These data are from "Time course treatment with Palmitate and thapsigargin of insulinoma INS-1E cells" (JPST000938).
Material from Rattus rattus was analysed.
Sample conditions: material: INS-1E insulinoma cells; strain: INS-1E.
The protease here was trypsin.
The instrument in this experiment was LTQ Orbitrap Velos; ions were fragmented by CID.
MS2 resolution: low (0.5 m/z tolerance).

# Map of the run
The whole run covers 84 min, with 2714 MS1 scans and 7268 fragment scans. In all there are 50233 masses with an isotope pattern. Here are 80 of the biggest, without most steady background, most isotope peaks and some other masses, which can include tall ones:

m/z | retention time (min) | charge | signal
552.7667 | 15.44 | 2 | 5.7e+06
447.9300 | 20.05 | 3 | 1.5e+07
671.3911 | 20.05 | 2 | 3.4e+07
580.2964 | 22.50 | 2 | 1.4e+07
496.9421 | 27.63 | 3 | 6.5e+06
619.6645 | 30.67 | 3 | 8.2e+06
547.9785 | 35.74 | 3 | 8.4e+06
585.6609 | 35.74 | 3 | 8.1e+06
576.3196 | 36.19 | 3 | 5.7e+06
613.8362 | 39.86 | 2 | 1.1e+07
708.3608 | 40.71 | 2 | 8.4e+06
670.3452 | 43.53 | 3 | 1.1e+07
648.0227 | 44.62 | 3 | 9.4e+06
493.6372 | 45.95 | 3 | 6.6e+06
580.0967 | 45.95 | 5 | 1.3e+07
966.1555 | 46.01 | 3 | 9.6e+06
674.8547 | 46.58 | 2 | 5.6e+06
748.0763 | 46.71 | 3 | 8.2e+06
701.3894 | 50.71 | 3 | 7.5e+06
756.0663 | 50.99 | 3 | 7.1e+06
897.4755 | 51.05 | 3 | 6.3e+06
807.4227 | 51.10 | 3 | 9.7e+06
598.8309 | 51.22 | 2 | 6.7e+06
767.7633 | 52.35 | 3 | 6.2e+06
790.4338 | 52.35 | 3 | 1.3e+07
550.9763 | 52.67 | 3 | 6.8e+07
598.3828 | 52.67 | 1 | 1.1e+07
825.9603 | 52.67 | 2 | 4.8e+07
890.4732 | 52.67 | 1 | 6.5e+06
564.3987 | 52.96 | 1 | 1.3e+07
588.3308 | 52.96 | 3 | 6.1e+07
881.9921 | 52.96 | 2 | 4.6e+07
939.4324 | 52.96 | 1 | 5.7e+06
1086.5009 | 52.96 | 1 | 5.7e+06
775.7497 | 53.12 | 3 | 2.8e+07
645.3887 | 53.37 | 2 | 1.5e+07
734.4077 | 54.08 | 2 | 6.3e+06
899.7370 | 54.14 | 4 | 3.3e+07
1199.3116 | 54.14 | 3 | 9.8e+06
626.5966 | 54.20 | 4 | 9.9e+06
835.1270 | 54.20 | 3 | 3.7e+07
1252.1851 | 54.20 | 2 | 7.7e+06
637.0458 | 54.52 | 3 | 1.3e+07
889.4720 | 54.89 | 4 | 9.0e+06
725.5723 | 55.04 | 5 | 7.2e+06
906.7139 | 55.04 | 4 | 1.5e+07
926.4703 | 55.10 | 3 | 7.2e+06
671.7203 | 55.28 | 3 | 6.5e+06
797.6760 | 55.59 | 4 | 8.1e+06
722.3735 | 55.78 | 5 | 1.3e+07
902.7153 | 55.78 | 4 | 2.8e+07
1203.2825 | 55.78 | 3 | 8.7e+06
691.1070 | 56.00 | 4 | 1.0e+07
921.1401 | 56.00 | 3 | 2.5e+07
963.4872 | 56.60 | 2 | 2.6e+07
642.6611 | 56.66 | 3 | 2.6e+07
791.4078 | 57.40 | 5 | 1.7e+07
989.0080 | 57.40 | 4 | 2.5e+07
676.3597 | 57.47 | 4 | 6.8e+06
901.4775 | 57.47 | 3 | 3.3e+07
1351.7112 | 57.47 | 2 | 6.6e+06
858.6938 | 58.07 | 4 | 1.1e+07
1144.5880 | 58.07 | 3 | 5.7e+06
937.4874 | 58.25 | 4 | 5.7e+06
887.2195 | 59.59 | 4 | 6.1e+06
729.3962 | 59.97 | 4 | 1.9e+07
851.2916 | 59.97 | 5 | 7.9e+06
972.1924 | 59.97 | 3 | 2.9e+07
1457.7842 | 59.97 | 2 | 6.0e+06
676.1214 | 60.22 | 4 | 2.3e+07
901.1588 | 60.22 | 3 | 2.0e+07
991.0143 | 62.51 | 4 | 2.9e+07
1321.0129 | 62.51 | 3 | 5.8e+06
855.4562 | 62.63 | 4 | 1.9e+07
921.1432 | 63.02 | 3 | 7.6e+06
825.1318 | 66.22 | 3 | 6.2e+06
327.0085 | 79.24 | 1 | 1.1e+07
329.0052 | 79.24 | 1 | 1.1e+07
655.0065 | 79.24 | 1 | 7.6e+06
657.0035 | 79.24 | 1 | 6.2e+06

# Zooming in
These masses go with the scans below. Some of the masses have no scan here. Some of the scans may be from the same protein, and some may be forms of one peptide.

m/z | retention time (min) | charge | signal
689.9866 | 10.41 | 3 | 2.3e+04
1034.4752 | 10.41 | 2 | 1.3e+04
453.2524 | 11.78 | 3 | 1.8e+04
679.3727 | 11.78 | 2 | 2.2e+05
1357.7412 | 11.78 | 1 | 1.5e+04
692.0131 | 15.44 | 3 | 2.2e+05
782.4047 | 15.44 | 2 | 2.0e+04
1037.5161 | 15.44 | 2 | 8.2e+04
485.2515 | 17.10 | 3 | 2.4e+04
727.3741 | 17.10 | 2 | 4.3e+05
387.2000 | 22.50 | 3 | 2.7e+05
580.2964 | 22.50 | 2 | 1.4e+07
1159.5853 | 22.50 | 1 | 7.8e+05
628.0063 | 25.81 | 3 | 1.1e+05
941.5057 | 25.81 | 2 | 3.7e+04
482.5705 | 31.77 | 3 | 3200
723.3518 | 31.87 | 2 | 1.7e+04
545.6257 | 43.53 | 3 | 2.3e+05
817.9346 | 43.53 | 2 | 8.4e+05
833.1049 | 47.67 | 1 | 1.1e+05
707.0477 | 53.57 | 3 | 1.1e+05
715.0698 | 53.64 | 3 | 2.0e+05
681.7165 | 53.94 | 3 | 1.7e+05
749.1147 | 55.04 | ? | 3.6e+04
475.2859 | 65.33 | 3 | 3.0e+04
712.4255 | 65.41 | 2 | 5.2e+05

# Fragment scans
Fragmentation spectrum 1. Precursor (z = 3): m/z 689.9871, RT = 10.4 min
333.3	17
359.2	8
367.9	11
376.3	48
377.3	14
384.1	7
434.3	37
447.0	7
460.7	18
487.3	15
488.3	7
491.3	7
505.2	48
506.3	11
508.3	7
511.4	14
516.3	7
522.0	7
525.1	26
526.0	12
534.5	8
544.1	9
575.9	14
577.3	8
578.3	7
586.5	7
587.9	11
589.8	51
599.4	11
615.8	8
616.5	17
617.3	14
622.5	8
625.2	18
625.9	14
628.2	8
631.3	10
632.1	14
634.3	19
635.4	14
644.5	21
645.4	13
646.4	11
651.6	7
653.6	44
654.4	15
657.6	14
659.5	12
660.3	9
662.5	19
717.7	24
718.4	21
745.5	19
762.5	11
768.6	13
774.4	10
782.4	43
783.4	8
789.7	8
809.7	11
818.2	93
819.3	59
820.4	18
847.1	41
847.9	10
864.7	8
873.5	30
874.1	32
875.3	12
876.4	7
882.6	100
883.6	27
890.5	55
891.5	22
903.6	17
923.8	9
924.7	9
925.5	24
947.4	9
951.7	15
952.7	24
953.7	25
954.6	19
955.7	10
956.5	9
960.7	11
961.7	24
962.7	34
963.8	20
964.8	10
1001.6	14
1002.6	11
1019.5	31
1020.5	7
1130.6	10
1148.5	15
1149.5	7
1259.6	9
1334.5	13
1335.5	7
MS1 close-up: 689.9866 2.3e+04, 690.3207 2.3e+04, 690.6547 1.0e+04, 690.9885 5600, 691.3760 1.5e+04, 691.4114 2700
Sequences that fit:
  (+304.21)-EGSRGEEEAGQEEGGSR, 0.99
What each peak is:
y16 2+	818.2
y9	890.5
b8 2+	589.8
y5	505.2
y4	376.3
b10 2+	653.6
b12 2+	782.4
b13 2+	847.1
b1	434.3
y10	1019.5
y9 isotope	891.5
y6	634.3
y11	1148.5
y4 isotope	377.3
y13	1334.5
b4 2+	367.9
y5 isotope	506.3
b5-NH3	774.4
b16 2+	947.4
y4-NH3	359.2
y15 2+	789.7
y11 isotope	1149.5
y13 isotope	1335.5
y10 isotope	1020.5
b2	491.3

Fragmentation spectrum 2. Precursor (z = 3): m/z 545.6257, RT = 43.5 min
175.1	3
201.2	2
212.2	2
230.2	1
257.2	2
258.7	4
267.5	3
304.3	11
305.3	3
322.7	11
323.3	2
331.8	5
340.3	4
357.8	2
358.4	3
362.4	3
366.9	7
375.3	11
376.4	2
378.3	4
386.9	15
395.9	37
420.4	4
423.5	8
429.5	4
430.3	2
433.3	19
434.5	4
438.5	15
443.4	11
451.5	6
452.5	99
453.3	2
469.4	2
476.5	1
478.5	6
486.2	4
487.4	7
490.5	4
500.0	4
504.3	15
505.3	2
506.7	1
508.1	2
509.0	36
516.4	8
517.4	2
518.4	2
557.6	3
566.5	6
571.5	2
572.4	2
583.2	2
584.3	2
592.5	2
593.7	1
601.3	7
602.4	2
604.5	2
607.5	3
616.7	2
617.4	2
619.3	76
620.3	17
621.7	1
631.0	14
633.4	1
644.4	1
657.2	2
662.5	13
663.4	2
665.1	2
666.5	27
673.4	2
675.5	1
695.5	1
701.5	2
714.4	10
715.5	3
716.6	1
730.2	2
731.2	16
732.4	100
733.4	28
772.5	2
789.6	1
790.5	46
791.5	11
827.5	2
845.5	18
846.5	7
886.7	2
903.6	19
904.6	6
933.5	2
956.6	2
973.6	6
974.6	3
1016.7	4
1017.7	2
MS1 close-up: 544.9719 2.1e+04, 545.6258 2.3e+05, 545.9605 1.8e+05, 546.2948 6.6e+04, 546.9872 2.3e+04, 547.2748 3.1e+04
Sequences that fit:
  (+304.21)-GATQQILDEAER, 0.99
What each peak is:
y6	732.4
b6 2+	452.5
y5	619.3
b5	790.5
b5 2+	395.9
b7 2+	509.0
y6 isotope	733.4
b10 2+	666.5
b2	433.3
b6	903.6
y7	845.5
y5 isotope	620.3
b11 2+	731.2
y4	504.3
b9 2+	631.0
b4	662.5
b6-H2O 2+	443.4
y2	304.3
b5 isotope	791.5
y3	375.3
b3-H2O	516.4
y7 2+	423.5
y5-H2O	601.3
y6 2+	366.9
y7 isotope	846.5
y8 2+	487.4
y8	973.6
b6 isotope	904.6
b7	1016.7
b2 isotope	434.5
y1	175.1
b1	362.4
y8 isotope	974.6
b5-H2O	772.5
y5-H2O isotope	602.4
y4 isotope	505.3
b3-H2O isotope	517.4
b4 isotope	663.4
y3 isotope	376.4
b7 isotope	1017.7

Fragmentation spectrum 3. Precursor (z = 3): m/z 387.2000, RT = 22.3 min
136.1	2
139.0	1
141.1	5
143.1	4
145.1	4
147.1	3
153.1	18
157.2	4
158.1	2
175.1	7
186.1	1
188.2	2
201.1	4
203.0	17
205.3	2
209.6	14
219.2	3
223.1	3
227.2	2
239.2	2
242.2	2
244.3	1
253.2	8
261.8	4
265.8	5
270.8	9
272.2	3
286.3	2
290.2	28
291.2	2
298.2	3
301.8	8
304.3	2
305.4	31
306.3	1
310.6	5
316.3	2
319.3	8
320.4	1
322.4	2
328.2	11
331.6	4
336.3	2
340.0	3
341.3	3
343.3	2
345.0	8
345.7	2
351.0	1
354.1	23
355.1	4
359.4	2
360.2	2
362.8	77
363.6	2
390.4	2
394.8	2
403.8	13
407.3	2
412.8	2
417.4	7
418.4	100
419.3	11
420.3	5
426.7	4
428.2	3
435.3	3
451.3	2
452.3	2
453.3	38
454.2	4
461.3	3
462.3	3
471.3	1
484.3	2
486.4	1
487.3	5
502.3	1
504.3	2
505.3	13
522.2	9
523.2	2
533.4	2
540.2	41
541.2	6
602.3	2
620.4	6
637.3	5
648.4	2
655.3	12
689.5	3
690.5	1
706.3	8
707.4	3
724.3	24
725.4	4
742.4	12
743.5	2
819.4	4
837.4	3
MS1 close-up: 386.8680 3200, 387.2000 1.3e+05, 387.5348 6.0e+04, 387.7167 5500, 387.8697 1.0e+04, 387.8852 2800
Sequences that fit:
  (+304.21)-LSDSYDR, 0.99
What each peak is:
b1	418.4
y6-H2O 2+	362.8
y4	540.2
y3	453.3
y2	290.2
y6-H2O	724.3
b4 2+	354.1
b1 2+	209.6
b2	505.3
y5	655.3
y6	742.4
y5 2+	328.2
b1 isotope	419.3
y4 2+	270.8
y5-H2O 2+	319.3
y1	175.1
b3	620.4
y4 isotope	541.2
b2-H2O	487.3
y6-H2O isotope	725.4
y1-H2O	157.2
y3 isotope	454.2
y2-H2O	272.2
Imm-Y	136.1
y6 isotope	743.5

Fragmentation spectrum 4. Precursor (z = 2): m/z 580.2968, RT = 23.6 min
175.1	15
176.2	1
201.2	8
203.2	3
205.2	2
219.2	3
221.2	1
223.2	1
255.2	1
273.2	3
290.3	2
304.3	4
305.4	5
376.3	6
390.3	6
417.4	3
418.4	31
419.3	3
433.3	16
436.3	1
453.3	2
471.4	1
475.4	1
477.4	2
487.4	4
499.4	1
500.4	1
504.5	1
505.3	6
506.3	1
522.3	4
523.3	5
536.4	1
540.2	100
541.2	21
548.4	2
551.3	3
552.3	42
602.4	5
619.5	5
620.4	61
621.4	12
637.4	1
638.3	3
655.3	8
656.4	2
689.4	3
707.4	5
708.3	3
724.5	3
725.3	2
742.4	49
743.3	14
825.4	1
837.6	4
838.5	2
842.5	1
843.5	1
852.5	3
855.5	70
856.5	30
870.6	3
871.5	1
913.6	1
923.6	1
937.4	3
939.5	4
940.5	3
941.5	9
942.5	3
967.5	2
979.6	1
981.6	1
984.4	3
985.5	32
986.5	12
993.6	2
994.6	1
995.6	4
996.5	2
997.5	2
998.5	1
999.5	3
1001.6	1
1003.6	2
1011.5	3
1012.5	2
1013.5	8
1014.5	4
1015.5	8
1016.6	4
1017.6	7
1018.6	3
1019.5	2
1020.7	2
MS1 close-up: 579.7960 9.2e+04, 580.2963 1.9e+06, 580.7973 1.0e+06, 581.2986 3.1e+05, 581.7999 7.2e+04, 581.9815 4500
The same neutral mass as scan 3, at another charge. Shared peaks include scan 3's b2, b3, y1, y2, y3, y4, y5 and y6.
Sequences that fit:
  (+304.21)-LSDSYDR, 0.99
What each peak is:
y4	540.2
b3	620.4
y6	742.4
b6	985.5
b1	418.4
y4 isotope	541.2
y1	175.1
y6 isotope	743.3
b3 isotope	621.4
b6 isotope	986.5
y5	655.3
b2	505.3
a1	390.3
b4	707.4
b3-H2O	602.4
y4-NH3	523.3
b2-H2O	487.4
y4-H2O	522.3
b5	870.6
y2-NH3	273.2
b1 isotope	419.3
b4-H2O	689.4
b5-H2O	852.5
y5-NH3	638.3
b4 isotope	708.3
y3	453.3
y2	290.3
y5 isotope	656.4
b2 isotope	506.3
b5 isotope	871.5

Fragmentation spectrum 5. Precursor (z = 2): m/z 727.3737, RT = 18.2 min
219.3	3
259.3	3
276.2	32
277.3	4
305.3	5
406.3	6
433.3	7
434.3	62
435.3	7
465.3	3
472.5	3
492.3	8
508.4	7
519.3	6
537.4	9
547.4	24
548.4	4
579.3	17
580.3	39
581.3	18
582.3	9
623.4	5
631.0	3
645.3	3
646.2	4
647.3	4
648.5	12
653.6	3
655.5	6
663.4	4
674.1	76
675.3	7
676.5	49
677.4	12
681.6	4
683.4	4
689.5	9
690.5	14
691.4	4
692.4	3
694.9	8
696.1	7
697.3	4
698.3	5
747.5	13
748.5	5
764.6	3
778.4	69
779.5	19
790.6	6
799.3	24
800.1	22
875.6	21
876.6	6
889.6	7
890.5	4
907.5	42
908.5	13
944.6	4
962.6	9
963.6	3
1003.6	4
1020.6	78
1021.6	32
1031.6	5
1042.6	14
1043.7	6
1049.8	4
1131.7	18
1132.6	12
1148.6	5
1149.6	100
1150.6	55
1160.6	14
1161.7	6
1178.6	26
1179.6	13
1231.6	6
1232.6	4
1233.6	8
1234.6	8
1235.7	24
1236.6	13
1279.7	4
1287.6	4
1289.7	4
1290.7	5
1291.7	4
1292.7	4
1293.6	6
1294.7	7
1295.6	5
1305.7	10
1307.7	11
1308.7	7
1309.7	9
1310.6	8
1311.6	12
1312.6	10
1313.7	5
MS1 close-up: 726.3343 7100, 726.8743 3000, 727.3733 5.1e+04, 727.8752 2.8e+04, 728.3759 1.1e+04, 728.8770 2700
Sequences that fit:
  (+304.21)-ELEAQSSETR, 0.99
What each peak is:
y9	1020.6
y7	778.4
b1	434.3
b3	676.5
y8	907.5
y2	276.2
y9 isotope	1021.6
b8	1178.6
b2	547.4
b5	875.6
y7 isotope	779.5
y5	579.3
b8-H2O	1160.6
y6-NH3	690.5
y8 isotope	908.5
b4	747.5
b8 isotope	1179.6
a3	648.5
b3 isotope	677.4
b6	962.6
y6-H2O	689.5
y4	492.3
b1 isotope	435.3
b5 isotope	876.6
a2	519.3
a1	406.3
b7-H2O	1031.6
b4 isotope	748.5
y9-NH3	1003.6
b6-H2O	944.6
b2 isotope	548.4
y6-NH3 isotope	691.4
b9	1279.7
y2-NH3	259.3
b6 isotope	963.6

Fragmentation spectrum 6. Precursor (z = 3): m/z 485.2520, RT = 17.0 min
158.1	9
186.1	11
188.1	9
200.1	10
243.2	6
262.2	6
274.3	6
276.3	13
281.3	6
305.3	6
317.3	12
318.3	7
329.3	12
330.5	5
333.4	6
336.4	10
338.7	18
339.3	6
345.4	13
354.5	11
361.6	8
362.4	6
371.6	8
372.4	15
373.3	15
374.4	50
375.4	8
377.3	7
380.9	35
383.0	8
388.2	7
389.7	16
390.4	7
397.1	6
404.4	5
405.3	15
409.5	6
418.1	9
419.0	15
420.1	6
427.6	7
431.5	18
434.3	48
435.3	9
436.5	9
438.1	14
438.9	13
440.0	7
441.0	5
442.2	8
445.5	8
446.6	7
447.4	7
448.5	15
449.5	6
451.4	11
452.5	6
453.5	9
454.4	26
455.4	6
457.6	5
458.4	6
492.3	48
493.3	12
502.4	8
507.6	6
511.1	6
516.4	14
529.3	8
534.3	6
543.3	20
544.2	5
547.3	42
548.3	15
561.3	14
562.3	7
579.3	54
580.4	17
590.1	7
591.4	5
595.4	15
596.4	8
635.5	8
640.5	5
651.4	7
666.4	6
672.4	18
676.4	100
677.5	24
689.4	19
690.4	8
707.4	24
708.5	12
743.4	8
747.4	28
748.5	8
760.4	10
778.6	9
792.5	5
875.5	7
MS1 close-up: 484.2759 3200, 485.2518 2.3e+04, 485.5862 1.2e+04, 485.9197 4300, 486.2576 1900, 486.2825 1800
The same neutral mass as scan 5, at another charge. The peaks in common include that scan's b1, b2, b3, b4, b5, y2, y4 and y5.
Sequences that fit:
  (+304.21)-ELEAQSSETR, 0.99
What each peak is:
b3	676.4
y5	579.3
b4 2+	374.4
b1	434.3
y4	492.3
b2	547.3
y7-H2O 2+	380.9
b4	747.4
y8 2+	454.4
b3 isotope	677.5
y6	707.4
y5 isotope	580.4
y7 2+	389.7
y3	405.3
b2 isotope	548.3
y2	276.3
y4 isotope	493.3
y6 isotope	708.5
y6 2+	354.5
y1-NH3	158.1
b1 isotope	435.3
b4 isotope	748.5
b5	875.5
y3-NH3	388.2

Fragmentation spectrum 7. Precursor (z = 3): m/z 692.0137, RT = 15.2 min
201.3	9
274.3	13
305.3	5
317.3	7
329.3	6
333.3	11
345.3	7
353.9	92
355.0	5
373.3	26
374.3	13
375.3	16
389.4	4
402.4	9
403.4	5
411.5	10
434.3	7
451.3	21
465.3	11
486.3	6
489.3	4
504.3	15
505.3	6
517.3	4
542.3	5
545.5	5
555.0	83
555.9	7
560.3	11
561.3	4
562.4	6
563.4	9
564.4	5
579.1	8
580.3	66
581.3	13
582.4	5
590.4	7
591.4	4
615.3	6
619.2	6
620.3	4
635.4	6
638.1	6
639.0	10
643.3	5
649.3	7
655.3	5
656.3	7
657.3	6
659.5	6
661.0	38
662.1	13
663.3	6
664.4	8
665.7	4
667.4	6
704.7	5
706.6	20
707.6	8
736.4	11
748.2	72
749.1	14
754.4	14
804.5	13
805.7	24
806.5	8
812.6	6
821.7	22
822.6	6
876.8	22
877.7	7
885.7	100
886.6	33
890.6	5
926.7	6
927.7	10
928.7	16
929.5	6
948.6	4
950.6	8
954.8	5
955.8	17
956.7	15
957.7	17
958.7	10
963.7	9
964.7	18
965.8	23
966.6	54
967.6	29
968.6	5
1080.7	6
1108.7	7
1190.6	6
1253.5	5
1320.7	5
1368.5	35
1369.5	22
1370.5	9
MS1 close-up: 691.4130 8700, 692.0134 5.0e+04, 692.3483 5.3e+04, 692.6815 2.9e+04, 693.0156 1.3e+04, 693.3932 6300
Sequences that fit:
  (+304.21)-C(+57.02)DSSPDSAEDVRK(+304.21), 0.99
What each peak is:
y3 2+	353.9
y7 2+	555.0
y11 2+	748.2
b2	580.3
b6	966.6
y9 2+	661.0
b10	1368.5
b6 isotope	967.6
y12 2+	805.7
b10 isotope	1369.5
y4	821.7
y1	451.3
y3	706.6
b4	754.4
b2 isotope	581.3
y4-NH3	804.5
b4-H2O	736.4
b1	465.3
y4 2+	411.5
y3 isotope	707.6
y5	950.6
y1-NH3	434.3
y7	1108.7
b2-H2O	562.4
b3	667.4
y4 isotope	822.6
b12 2+	812.6
y10 2+	704.7
b9	1253.5
y9	1320.7

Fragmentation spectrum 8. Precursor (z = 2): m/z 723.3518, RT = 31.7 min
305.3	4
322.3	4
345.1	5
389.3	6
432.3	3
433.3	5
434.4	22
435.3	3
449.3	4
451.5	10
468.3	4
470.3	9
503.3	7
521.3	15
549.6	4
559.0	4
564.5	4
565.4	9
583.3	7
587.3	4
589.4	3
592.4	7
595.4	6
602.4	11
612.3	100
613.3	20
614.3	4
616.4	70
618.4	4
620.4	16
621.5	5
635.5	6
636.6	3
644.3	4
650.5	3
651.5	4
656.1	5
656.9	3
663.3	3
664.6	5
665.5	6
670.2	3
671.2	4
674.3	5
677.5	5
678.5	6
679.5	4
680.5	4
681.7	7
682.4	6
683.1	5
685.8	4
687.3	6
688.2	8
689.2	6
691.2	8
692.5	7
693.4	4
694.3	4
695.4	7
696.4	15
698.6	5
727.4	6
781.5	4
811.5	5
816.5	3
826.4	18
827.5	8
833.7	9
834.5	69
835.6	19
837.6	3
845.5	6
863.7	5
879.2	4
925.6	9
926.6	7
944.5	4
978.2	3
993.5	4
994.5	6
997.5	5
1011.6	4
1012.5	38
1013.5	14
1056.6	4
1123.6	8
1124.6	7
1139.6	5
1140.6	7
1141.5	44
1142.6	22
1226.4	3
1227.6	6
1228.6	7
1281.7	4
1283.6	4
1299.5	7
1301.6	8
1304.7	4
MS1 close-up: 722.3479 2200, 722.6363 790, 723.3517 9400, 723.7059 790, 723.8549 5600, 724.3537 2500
Sequences that fit:
  (+304.21)-ESVVDYC(+57.02)NR, 0.99
What each peak is:
y4	612.3
b5	834.5
y8	1012.5
b1	434.4
y4 isotope	613.3
b5 isotope	835.6
y6	826.4
b3	620.4
b2	521.3
y8 isotope	1013.5
b3-H2O	602.4
y7	925.6
y6 isotope	827.5
a3	592.4
b2-H2O	503.3
y8-H2O	994.5
y5	727.4
b3 isotope	621.5
b7-H2O	1139.6
b6	997.5
y3	449.3
b1 isotope	435.3
b5-H2O	816.5

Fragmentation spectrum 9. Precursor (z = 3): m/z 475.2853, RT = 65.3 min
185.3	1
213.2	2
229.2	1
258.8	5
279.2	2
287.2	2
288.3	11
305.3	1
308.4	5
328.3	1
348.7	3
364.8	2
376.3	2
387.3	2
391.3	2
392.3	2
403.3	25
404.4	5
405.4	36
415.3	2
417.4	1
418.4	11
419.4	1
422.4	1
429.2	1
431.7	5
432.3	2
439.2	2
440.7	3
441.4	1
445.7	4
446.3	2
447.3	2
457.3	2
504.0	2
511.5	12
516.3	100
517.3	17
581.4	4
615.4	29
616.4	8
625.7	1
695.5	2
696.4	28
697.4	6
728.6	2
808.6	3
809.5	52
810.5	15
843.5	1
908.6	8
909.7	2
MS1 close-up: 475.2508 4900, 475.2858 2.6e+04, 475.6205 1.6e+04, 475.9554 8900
Sequences that fit:
  (+304.21)-LYDLVIDLR, 0.99
What each peak is:
y4	516.3
b4	809.5
b4 2+	405.4
y5	615.4
b3	696.4
y3	403.3
y4 isotope	517.3
b4 isotope	810.5
b6 2+	511.5
y2	288.3
b1	418.4
b5	908.6
y5 isotope	616.4
b3 isotope	697.4
y5 2+	308.4
y4 2+	258.8
y3 isotope	404.4
b2	581.4
b5 isotope	909.7
y8 2+	504.0
y6	728.6
b1 isotope	419.4
y7	843.5

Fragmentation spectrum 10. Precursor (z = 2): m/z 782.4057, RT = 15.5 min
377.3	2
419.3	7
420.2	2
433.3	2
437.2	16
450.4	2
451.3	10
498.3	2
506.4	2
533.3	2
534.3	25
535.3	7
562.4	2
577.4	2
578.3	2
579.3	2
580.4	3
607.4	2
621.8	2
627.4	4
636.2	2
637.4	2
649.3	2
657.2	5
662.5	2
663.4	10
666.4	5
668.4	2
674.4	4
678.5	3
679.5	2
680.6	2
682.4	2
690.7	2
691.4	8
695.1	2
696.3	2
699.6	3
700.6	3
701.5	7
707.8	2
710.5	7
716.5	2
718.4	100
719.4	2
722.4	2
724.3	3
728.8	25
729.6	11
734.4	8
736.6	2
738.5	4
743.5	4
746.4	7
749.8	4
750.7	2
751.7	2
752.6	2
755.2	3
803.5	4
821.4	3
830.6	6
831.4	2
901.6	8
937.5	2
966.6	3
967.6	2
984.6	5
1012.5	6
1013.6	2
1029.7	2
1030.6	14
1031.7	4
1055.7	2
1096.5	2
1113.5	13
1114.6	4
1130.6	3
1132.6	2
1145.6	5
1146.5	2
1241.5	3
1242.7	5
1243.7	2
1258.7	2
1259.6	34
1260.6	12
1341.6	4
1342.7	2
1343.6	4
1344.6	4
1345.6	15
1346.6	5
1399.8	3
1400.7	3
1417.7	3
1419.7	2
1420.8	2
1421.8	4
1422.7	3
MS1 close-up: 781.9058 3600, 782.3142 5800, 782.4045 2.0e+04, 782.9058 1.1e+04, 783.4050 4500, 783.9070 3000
Sequences that fit:
  (+304.21)-NDEASYEK(+304.21), 0.99
What each peak is:
b2	534.3
y6	1030.6
b7	1113.5
b3	663.4
y1	451.3
b4	734.4
y5	901.6
b1	419.3
b2 isotope	535.3
y4	830.6
y6-H2O	1012.5
y7	1145.6
b6	984.6
y3	743.5
y6 isotope	1031.7
b7 isotope	1114.6
b5-H2O	803.5
b6-H2O	966.6
b5	821.4
y2	580.4
b4-H2O	716.5
y4 isotope	831.4
b1 isotope	420.2
y1-H2O	433.3
y7 isotope	1146.5
y2-H2O	562.4
b7-NH3	1096.5

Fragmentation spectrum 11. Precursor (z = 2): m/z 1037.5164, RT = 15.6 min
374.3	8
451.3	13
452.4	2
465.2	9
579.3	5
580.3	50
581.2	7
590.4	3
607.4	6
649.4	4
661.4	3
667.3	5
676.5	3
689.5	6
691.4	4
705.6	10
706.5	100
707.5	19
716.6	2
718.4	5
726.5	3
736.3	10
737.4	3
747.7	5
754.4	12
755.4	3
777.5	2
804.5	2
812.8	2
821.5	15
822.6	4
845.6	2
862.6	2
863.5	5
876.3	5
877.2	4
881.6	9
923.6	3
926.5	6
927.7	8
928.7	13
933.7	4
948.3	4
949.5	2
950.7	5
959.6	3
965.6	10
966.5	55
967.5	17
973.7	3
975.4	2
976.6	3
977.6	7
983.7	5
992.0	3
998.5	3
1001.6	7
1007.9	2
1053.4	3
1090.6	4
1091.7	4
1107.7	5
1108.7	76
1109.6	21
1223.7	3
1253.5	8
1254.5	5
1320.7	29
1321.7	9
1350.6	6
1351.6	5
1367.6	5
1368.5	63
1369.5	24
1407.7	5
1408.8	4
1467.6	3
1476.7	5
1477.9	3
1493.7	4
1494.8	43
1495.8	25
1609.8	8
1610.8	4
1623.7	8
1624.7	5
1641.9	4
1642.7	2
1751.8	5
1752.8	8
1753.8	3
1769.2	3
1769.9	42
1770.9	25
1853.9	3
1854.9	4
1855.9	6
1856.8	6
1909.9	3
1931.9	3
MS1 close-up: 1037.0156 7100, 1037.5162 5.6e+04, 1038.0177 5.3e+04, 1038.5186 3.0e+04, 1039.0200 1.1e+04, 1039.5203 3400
The same neutral mass as scan 7, in a different charge state and at about the same time. Recurring here: that scan's b9, b10, y1, y3, y4, y5, y7 and y9.
Sequences that fit:
  (+304.21)-C(+57.02)DSSPDSAEDVRK(+304.21), 0.99
What each peak is:
y3	706.5
y7	1108.7
b10	1368.5
b6	966.5
b2	580.3
y11	1494.8
y9	1320.7
y11 isotope	1495.8
b10 isotope	1369.5
y7 isotope	1109.6
y3 isotope	707.5
b6 isotope	967.5
y4	821.5
y1	451.3
b4	754.4
b4-H2O	736.3
y9 isotope	1321.7
b1	465.2
b12	1623.7
y12	1609.8
b9	1253.5
b2 isotope	581.2
y2	607.4
y3-NH3	689.5
b10-H2O	1350.6
b3	667.3
y11-H2O	1476.7
y10	1407.7
b12 isotope	1624.7
b9 isotope	1254.5
b10-H2O isotope	1351.6
y5	950.7
y10 isotope	1408.8
b6-H2O	948.3
y4 isotope	822.6
y12 isotope	1610.8
y7-H2O	1090.6
b3-H2O	649.4
b4 isotope	755.4
b7	1053.4
y11-H2O isotope	1477.9
y8	1223.7
y2-NH3	590.4
b4-H2O isotope	737.4
b11	1467.6
b6-H2O isotope	949.5
y1 isotope	452.4
y4-NH3	804.5

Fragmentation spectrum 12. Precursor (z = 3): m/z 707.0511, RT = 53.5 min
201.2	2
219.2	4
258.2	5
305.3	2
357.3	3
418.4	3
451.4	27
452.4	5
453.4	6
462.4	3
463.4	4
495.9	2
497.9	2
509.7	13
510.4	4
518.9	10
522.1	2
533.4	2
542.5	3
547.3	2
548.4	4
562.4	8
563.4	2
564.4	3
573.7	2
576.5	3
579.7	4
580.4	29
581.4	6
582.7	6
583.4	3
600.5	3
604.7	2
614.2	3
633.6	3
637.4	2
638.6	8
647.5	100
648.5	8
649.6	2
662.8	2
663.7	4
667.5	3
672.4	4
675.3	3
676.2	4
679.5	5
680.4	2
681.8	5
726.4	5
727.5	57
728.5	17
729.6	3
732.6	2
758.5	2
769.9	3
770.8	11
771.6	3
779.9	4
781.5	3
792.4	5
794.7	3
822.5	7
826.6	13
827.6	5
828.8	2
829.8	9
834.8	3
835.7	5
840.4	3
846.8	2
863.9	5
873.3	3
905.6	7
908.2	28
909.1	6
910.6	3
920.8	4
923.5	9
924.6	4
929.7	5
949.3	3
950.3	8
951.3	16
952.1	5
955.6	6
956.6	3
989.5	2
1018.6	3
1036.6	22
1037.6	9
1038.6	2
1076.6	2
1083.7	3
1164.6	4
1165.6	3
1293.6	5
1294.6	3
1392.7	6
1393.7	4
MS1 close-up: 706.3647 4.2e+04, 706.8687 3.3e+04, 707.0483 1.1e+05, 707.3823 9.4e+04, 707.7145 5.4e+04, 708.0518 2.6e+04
Sequences that fit:
  (+304.21)-SATEETLQEVFEK(+304.21), 0.99
What each peak is:
b9 2+	647.5
y3	727.5
y2	580.4
y1	451.4
b7	1036.6
y3 isotope	728.5
y4	826.6
b7-H2O 2+	509.7
b11 2+	770.8
b7 2+	518.9
b7 isotope	1037.6
b6	923.5
y2-H2O	562.4
b5	822.5
b6-H2O	905.6
y5	955.6
b10	1392.7
y2 isotope	581.4
y4 isotope	827.6
y1 isotope	452.4
b9	1293.6
b2	463.4
b8	1164.6
b10 isotope	1393.7
b6 isotope	924.6
y5 isotope	956.6
y6	1083.7
y6 2+	542.5
b9 isotope	1294.6
b3	564.4
b7-H2O	1018.6
b8 isotope	1165.6

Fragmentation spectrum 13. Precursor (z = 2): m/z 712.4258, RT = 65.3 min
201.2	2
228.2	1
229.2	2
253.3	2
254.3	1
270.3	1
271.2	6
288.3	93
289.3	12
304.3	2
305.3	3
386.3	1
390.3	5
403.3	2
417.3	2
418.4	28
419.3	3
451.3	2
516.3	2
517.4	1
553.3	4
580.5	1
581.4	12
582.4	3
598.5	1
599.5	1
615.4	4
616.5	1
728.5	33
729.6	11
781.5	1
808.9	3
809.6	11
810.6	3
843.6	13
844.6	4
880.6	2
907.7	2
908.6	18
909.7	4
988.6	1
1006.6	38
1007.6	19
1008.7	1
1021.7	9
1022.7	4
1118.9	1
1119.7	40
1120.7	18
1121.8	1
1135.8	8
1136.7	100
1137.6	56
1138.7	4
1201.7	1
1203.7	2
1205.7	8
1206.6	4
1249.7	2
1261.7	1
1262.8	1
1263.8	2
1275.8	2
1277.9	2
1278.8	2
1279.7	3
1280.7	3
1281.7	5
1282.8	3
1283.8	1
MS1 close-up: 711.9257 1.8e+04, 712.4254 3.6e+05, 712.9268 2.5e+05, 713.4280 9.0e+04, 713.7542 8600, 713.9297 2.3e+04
Same neutral mass as scan 9, in a different charge state and at about the same time. Shared peaks include that scan's b4, b5, y2, y3, y4, y5, y6 and y7.
Sequences that fit:
  (+304.21)-LYDLVIDLR, 0.99
What each peak is:
b7	1136.7
y2	288.3
b7 isotope	1137.6
y8	1006.6
y6	728.5
b1	418.4
y8 isotope	1007.6
b5	908.6
y7	843.6
b2	581.4
y6 isotope	729.6
b4	809.6
b6	1021.7
y2-NH3	271.2
a1	390.3
b5 isotope	909.7
a2	553.3
y7 isotope	844.6
b6 isotope	1022.7
y5	615.4
b2 isotope	582.4
b4 isotope	810.6
b1 isotope	419.3
b8	1249.7
y4	516.3
y3	403.3
y5 isotope	616.5

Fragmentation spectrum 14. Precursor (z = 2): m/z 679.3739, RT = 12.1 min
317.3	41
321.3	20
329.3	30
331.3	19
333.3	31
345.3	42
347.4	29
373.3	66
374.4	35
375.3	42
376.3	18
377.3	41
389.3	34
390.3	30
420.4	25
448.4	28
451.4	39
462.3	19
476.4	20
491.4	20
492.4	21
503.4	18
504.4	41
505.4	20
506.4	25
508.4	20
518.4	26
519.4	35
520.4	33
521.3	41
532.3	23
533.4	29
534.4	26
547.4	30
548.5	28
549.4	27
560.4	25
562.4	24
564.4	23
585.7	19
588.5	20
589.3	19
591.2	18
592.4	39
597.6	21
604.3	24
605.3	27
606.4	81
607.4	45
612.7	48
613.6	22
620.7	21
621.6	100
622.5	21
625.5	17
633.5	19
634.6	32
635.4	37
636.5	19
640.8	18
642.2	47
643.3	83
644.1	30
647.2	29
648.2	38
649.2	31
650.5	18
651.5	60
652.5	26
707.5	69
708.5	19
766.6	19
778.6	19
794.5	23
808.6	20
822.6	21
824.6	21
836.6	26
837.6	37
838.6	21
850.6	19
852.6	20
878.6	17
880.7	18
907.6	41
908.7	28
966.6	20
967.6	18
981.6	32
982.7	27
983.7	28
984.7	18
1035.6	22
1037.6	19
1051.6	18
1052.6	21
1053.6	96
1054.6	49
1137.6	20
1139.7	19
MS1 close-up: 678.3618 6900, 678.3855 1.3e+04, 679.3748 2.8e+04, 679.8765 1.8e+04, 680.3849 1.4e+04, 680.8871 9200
Sequences that fit:
  (+304.21)-SEADAEK(+304.21), 0.90
What each peak is:
b4	707.5
y3	651.5
b6	907.6
b2	521.3
y1	451.4
b3	592.4
y5	837.6
b6 isotope	908.7
y3 isotope	652.5
y2-H2O	562.4
a3	564.4
y5 isotope	838.6
y6	966.6
b4 isotope	708.5
y4	766.6
b5	778.6
b2-H2O	503.4

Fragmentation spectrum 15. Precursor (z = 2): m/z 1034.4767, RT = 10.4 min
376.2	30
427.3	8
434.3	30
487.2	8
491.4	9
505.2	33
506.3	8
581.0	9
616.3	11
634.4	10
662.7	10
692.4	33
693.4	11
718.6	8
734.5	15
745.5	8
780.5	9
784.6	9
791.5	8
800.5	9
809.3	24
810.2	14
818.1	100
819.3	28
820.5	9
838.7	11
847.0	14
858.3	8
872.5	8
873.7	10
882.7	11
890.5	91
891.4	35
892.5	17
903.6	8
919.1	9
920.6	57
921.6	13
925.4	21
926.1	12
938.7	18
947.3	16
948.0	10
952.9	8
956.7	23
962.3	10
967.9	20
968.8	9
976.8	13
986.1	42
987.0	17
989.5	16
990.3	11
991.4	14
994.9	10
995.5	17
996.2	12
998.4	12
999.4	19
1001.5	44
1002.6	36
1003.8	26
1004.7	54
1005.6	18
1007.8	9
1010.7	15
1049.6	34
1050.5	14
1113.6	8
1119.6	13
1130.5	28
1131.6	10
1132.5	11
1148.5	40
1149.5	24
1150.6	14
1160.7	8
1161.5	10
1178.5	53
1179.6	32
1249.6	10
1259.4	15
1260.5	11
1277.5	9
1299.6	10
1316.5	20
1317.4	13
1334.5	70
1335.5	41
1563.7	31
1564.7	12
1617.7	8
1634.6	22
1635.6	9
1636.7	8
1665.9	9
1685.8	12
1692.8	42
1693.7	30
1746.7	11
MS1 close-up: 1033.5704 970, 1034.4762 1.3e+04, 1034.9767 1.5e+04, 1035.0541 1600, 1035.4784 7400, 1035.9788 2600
The same neutral mass as scan 1, in a different charge state and at about the same time. Shared peaks include that scan's b2, y4, y5, y6, y9, y11, y13 and y16 2+.
Sequences that fit:
  (+304.21)-EGSRGEEEAGQEEGGSR, 0.99
What each peak is:
y16 2+	818.1
y9	890.5
y13	1334.5
b6	920.6
b8	1178.5
b13	1692.8
y13 isotope	1335.5
y11	1148.5
y9 isotope	891.4
b7	1049.6
y5	505.2
b8 isotope	1179.6
b12	1563.7
y4	376.2
b13 isotope	1693.7
b1	434.3
y11-H2O	1130.5
y11 isotope	1149.5
y16	1634.6
b4	734.5
b7 isotope	1050.5
b6 isotope	921.6
b12 isotope	1564.7
b9	1249.6
y6	634.4
b8-NH3	1161.5
y11-H2O isotope	1131.6
y12	1277.5
y16 isotope	1635.6
b2	491.4
y16-NH3	1617.7
b5	791.5
y5 isotope	506.3
b8-H2O	1160.7
y7-NH3	745.5

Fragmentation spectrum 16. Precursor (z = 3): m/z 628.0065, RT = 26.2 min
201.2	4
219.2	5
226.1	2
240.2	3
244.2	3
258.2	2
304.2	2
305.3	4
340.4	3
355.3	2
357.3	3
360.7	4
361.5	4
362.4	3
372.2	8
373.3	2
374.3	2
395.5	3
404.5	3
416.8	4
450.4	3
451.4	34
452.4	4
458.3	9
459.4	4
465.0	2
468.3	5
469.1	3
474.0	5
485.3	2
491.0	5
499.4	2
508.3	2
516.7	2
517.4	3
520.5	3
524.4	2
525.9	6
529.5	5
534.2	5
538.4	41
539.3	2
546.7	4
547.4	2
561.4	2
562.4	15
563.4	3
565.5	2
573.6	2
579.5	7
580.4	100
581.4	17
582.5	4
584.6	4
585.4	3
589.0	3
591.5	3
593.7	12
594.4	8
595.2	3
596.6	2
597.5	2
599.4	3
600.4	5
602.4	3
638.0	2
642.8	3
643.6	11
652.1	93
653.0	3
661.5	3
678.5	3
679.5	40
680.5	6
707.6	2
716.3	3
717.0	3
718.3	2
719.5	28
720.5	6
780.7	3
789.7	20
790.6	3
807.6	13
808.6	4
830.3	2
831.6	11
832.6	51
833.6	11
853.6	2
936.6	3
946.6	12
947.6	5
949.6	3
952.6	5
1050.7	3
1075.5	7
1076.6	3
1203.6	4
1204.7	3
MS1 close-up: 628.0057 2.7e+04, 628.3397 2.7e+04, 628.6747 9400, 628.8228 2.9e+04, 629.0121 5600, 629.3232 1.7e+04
Sequences that fit:
  (+304.21)-GGDGQINEQVEK(+304.21), 0.99
What each peak is:
y2	580.4
b10 2+	652.1
b6	832.6
b8 2+	538.4
y3	679.5
y1	451.4
b5	719.5
y2 isotope	581.4
y2-H2O	562.4
y4	807.6
b7	946.6
b9-H2O 2+	593.7
b6 isotope	833.6
b8	1075.5
y6 2+	525.9
y3 isotope	680.5
b5 isotope	720.5
b7 isotope	947.6
y4 isotope	808.6
y1 isotope	452.4
b9	1203.6
b8 isotope	1076.6
y5	936.6
b9 isotope	1204.7
y6	1050.7
y3-H2O	661.5

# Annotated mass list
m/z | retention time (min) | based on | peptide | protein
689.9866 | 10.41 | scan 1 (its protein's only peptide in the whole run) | (+304.21)-EGSRGEEEAGQEEGGSR | Huwe1 (rests on one peptide)
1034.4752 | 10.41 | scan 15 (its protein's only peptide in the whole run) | (+304.21)-EGSRGEEEAGQEEGGSR | Huwe1 (rests on one peptide)
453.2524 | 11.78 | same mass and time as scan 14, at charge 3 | (+304.21)-SEADAEK(+304.21) | Ncl
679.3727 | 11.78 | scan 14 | (+304.21)-SEADAEK(+304.21) | Ncl
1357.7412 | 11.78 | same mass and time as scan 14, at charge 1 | (+304.21)-SEADAEK(+304.21) | Ncl
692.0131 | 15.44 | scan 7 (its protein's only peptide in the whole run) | (+304.21)-C(+57.02)DSSPDSAEDVRK(+304.21) | AHSG of Bos taurus, a contaminant (rests on one peptide)
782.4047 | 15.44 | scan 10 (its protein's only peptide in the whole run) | (+304.21)-NDEASYEK(+304.21) | Epc1 (rests on one peptide)
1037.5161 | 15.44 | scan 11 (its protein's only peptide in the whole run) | (+304.21)-C(+57.02)DSSPDSAEDVRK(+304.21) | AHSG of Bos taurus, a contaminant (rests on one peptide)
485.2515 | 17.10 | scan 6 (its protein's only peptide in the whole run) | (+304.21)-ELEAQSSETR | Mybbp1a (rests on one peptide)
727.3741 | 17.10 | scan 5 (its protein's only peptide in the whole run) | (+304.21)-ELEAQSSETR | Mybbp1a (rests on one peptide)
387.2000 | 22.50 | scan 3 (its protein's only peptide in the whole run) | (+304.21)-LSDSYDR | Pbld (rests on one peptide)
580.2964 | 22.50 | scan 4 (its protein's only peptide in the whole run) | (+304.21)-LSDSYDR | Pbld (rests on one peptide)
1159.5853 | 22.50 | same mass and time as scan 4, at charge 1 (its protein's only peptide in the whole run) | (+304.21)-LSDSYDR | Pbld (rests on one peptide)
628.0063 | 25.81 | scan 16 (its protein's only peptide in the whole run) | (+304.21)-GGDGQINEQVEK(+304.21) | Pex14 (rests on one peptide)
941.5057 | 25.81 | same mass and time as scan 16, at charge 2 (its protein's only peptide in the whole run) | (+304.21)-GGDGQINEQVEK(+304.21) | Pex14 (rests on one peptide)
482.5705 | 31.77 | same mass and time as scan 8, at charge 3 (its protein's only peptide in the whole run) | (+304.21)-ESVVDYC(+57.02)NR | Sec62 (rests on one peptide)
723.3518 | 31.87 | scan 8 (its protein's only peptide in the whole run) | (+304.21)-ESVVDYC(+57.02)NR | Sec62 (rests on one peptide)
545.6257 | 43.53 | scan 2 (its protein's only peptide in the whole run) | (+304.21)-GATQQILDEAER | Cct2 (rests on one peptide)
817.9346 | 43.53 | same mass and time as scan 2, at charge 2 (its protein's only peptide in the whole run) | (+304.21)-GATQQILDEAER | Cct2 (rests on one peptide)
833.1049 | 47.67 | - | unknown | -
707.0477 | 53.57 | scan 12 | (+304.21)-SATEETLQEVFEK(+304.21) | Ncl
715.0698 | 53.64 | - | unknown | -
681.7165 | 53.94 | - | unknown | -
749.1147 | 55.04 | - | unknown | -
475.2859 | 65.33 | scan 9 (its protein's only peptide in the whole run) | (+304.21)-LYDLVIDLR | D2hgdh (rests on one peptide)
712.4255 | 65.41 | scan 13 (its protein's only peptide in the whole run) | (+304.21)-LYDLVIDLR | D2hgdh (rests on one peptide)

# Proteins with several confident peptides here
- Scans 12 and 14: 2 peptides of Nucleolin (Ncl, P13383, Rattus norvegicus). These scans cover residues 442-448 and 499-511 of its 713 residues.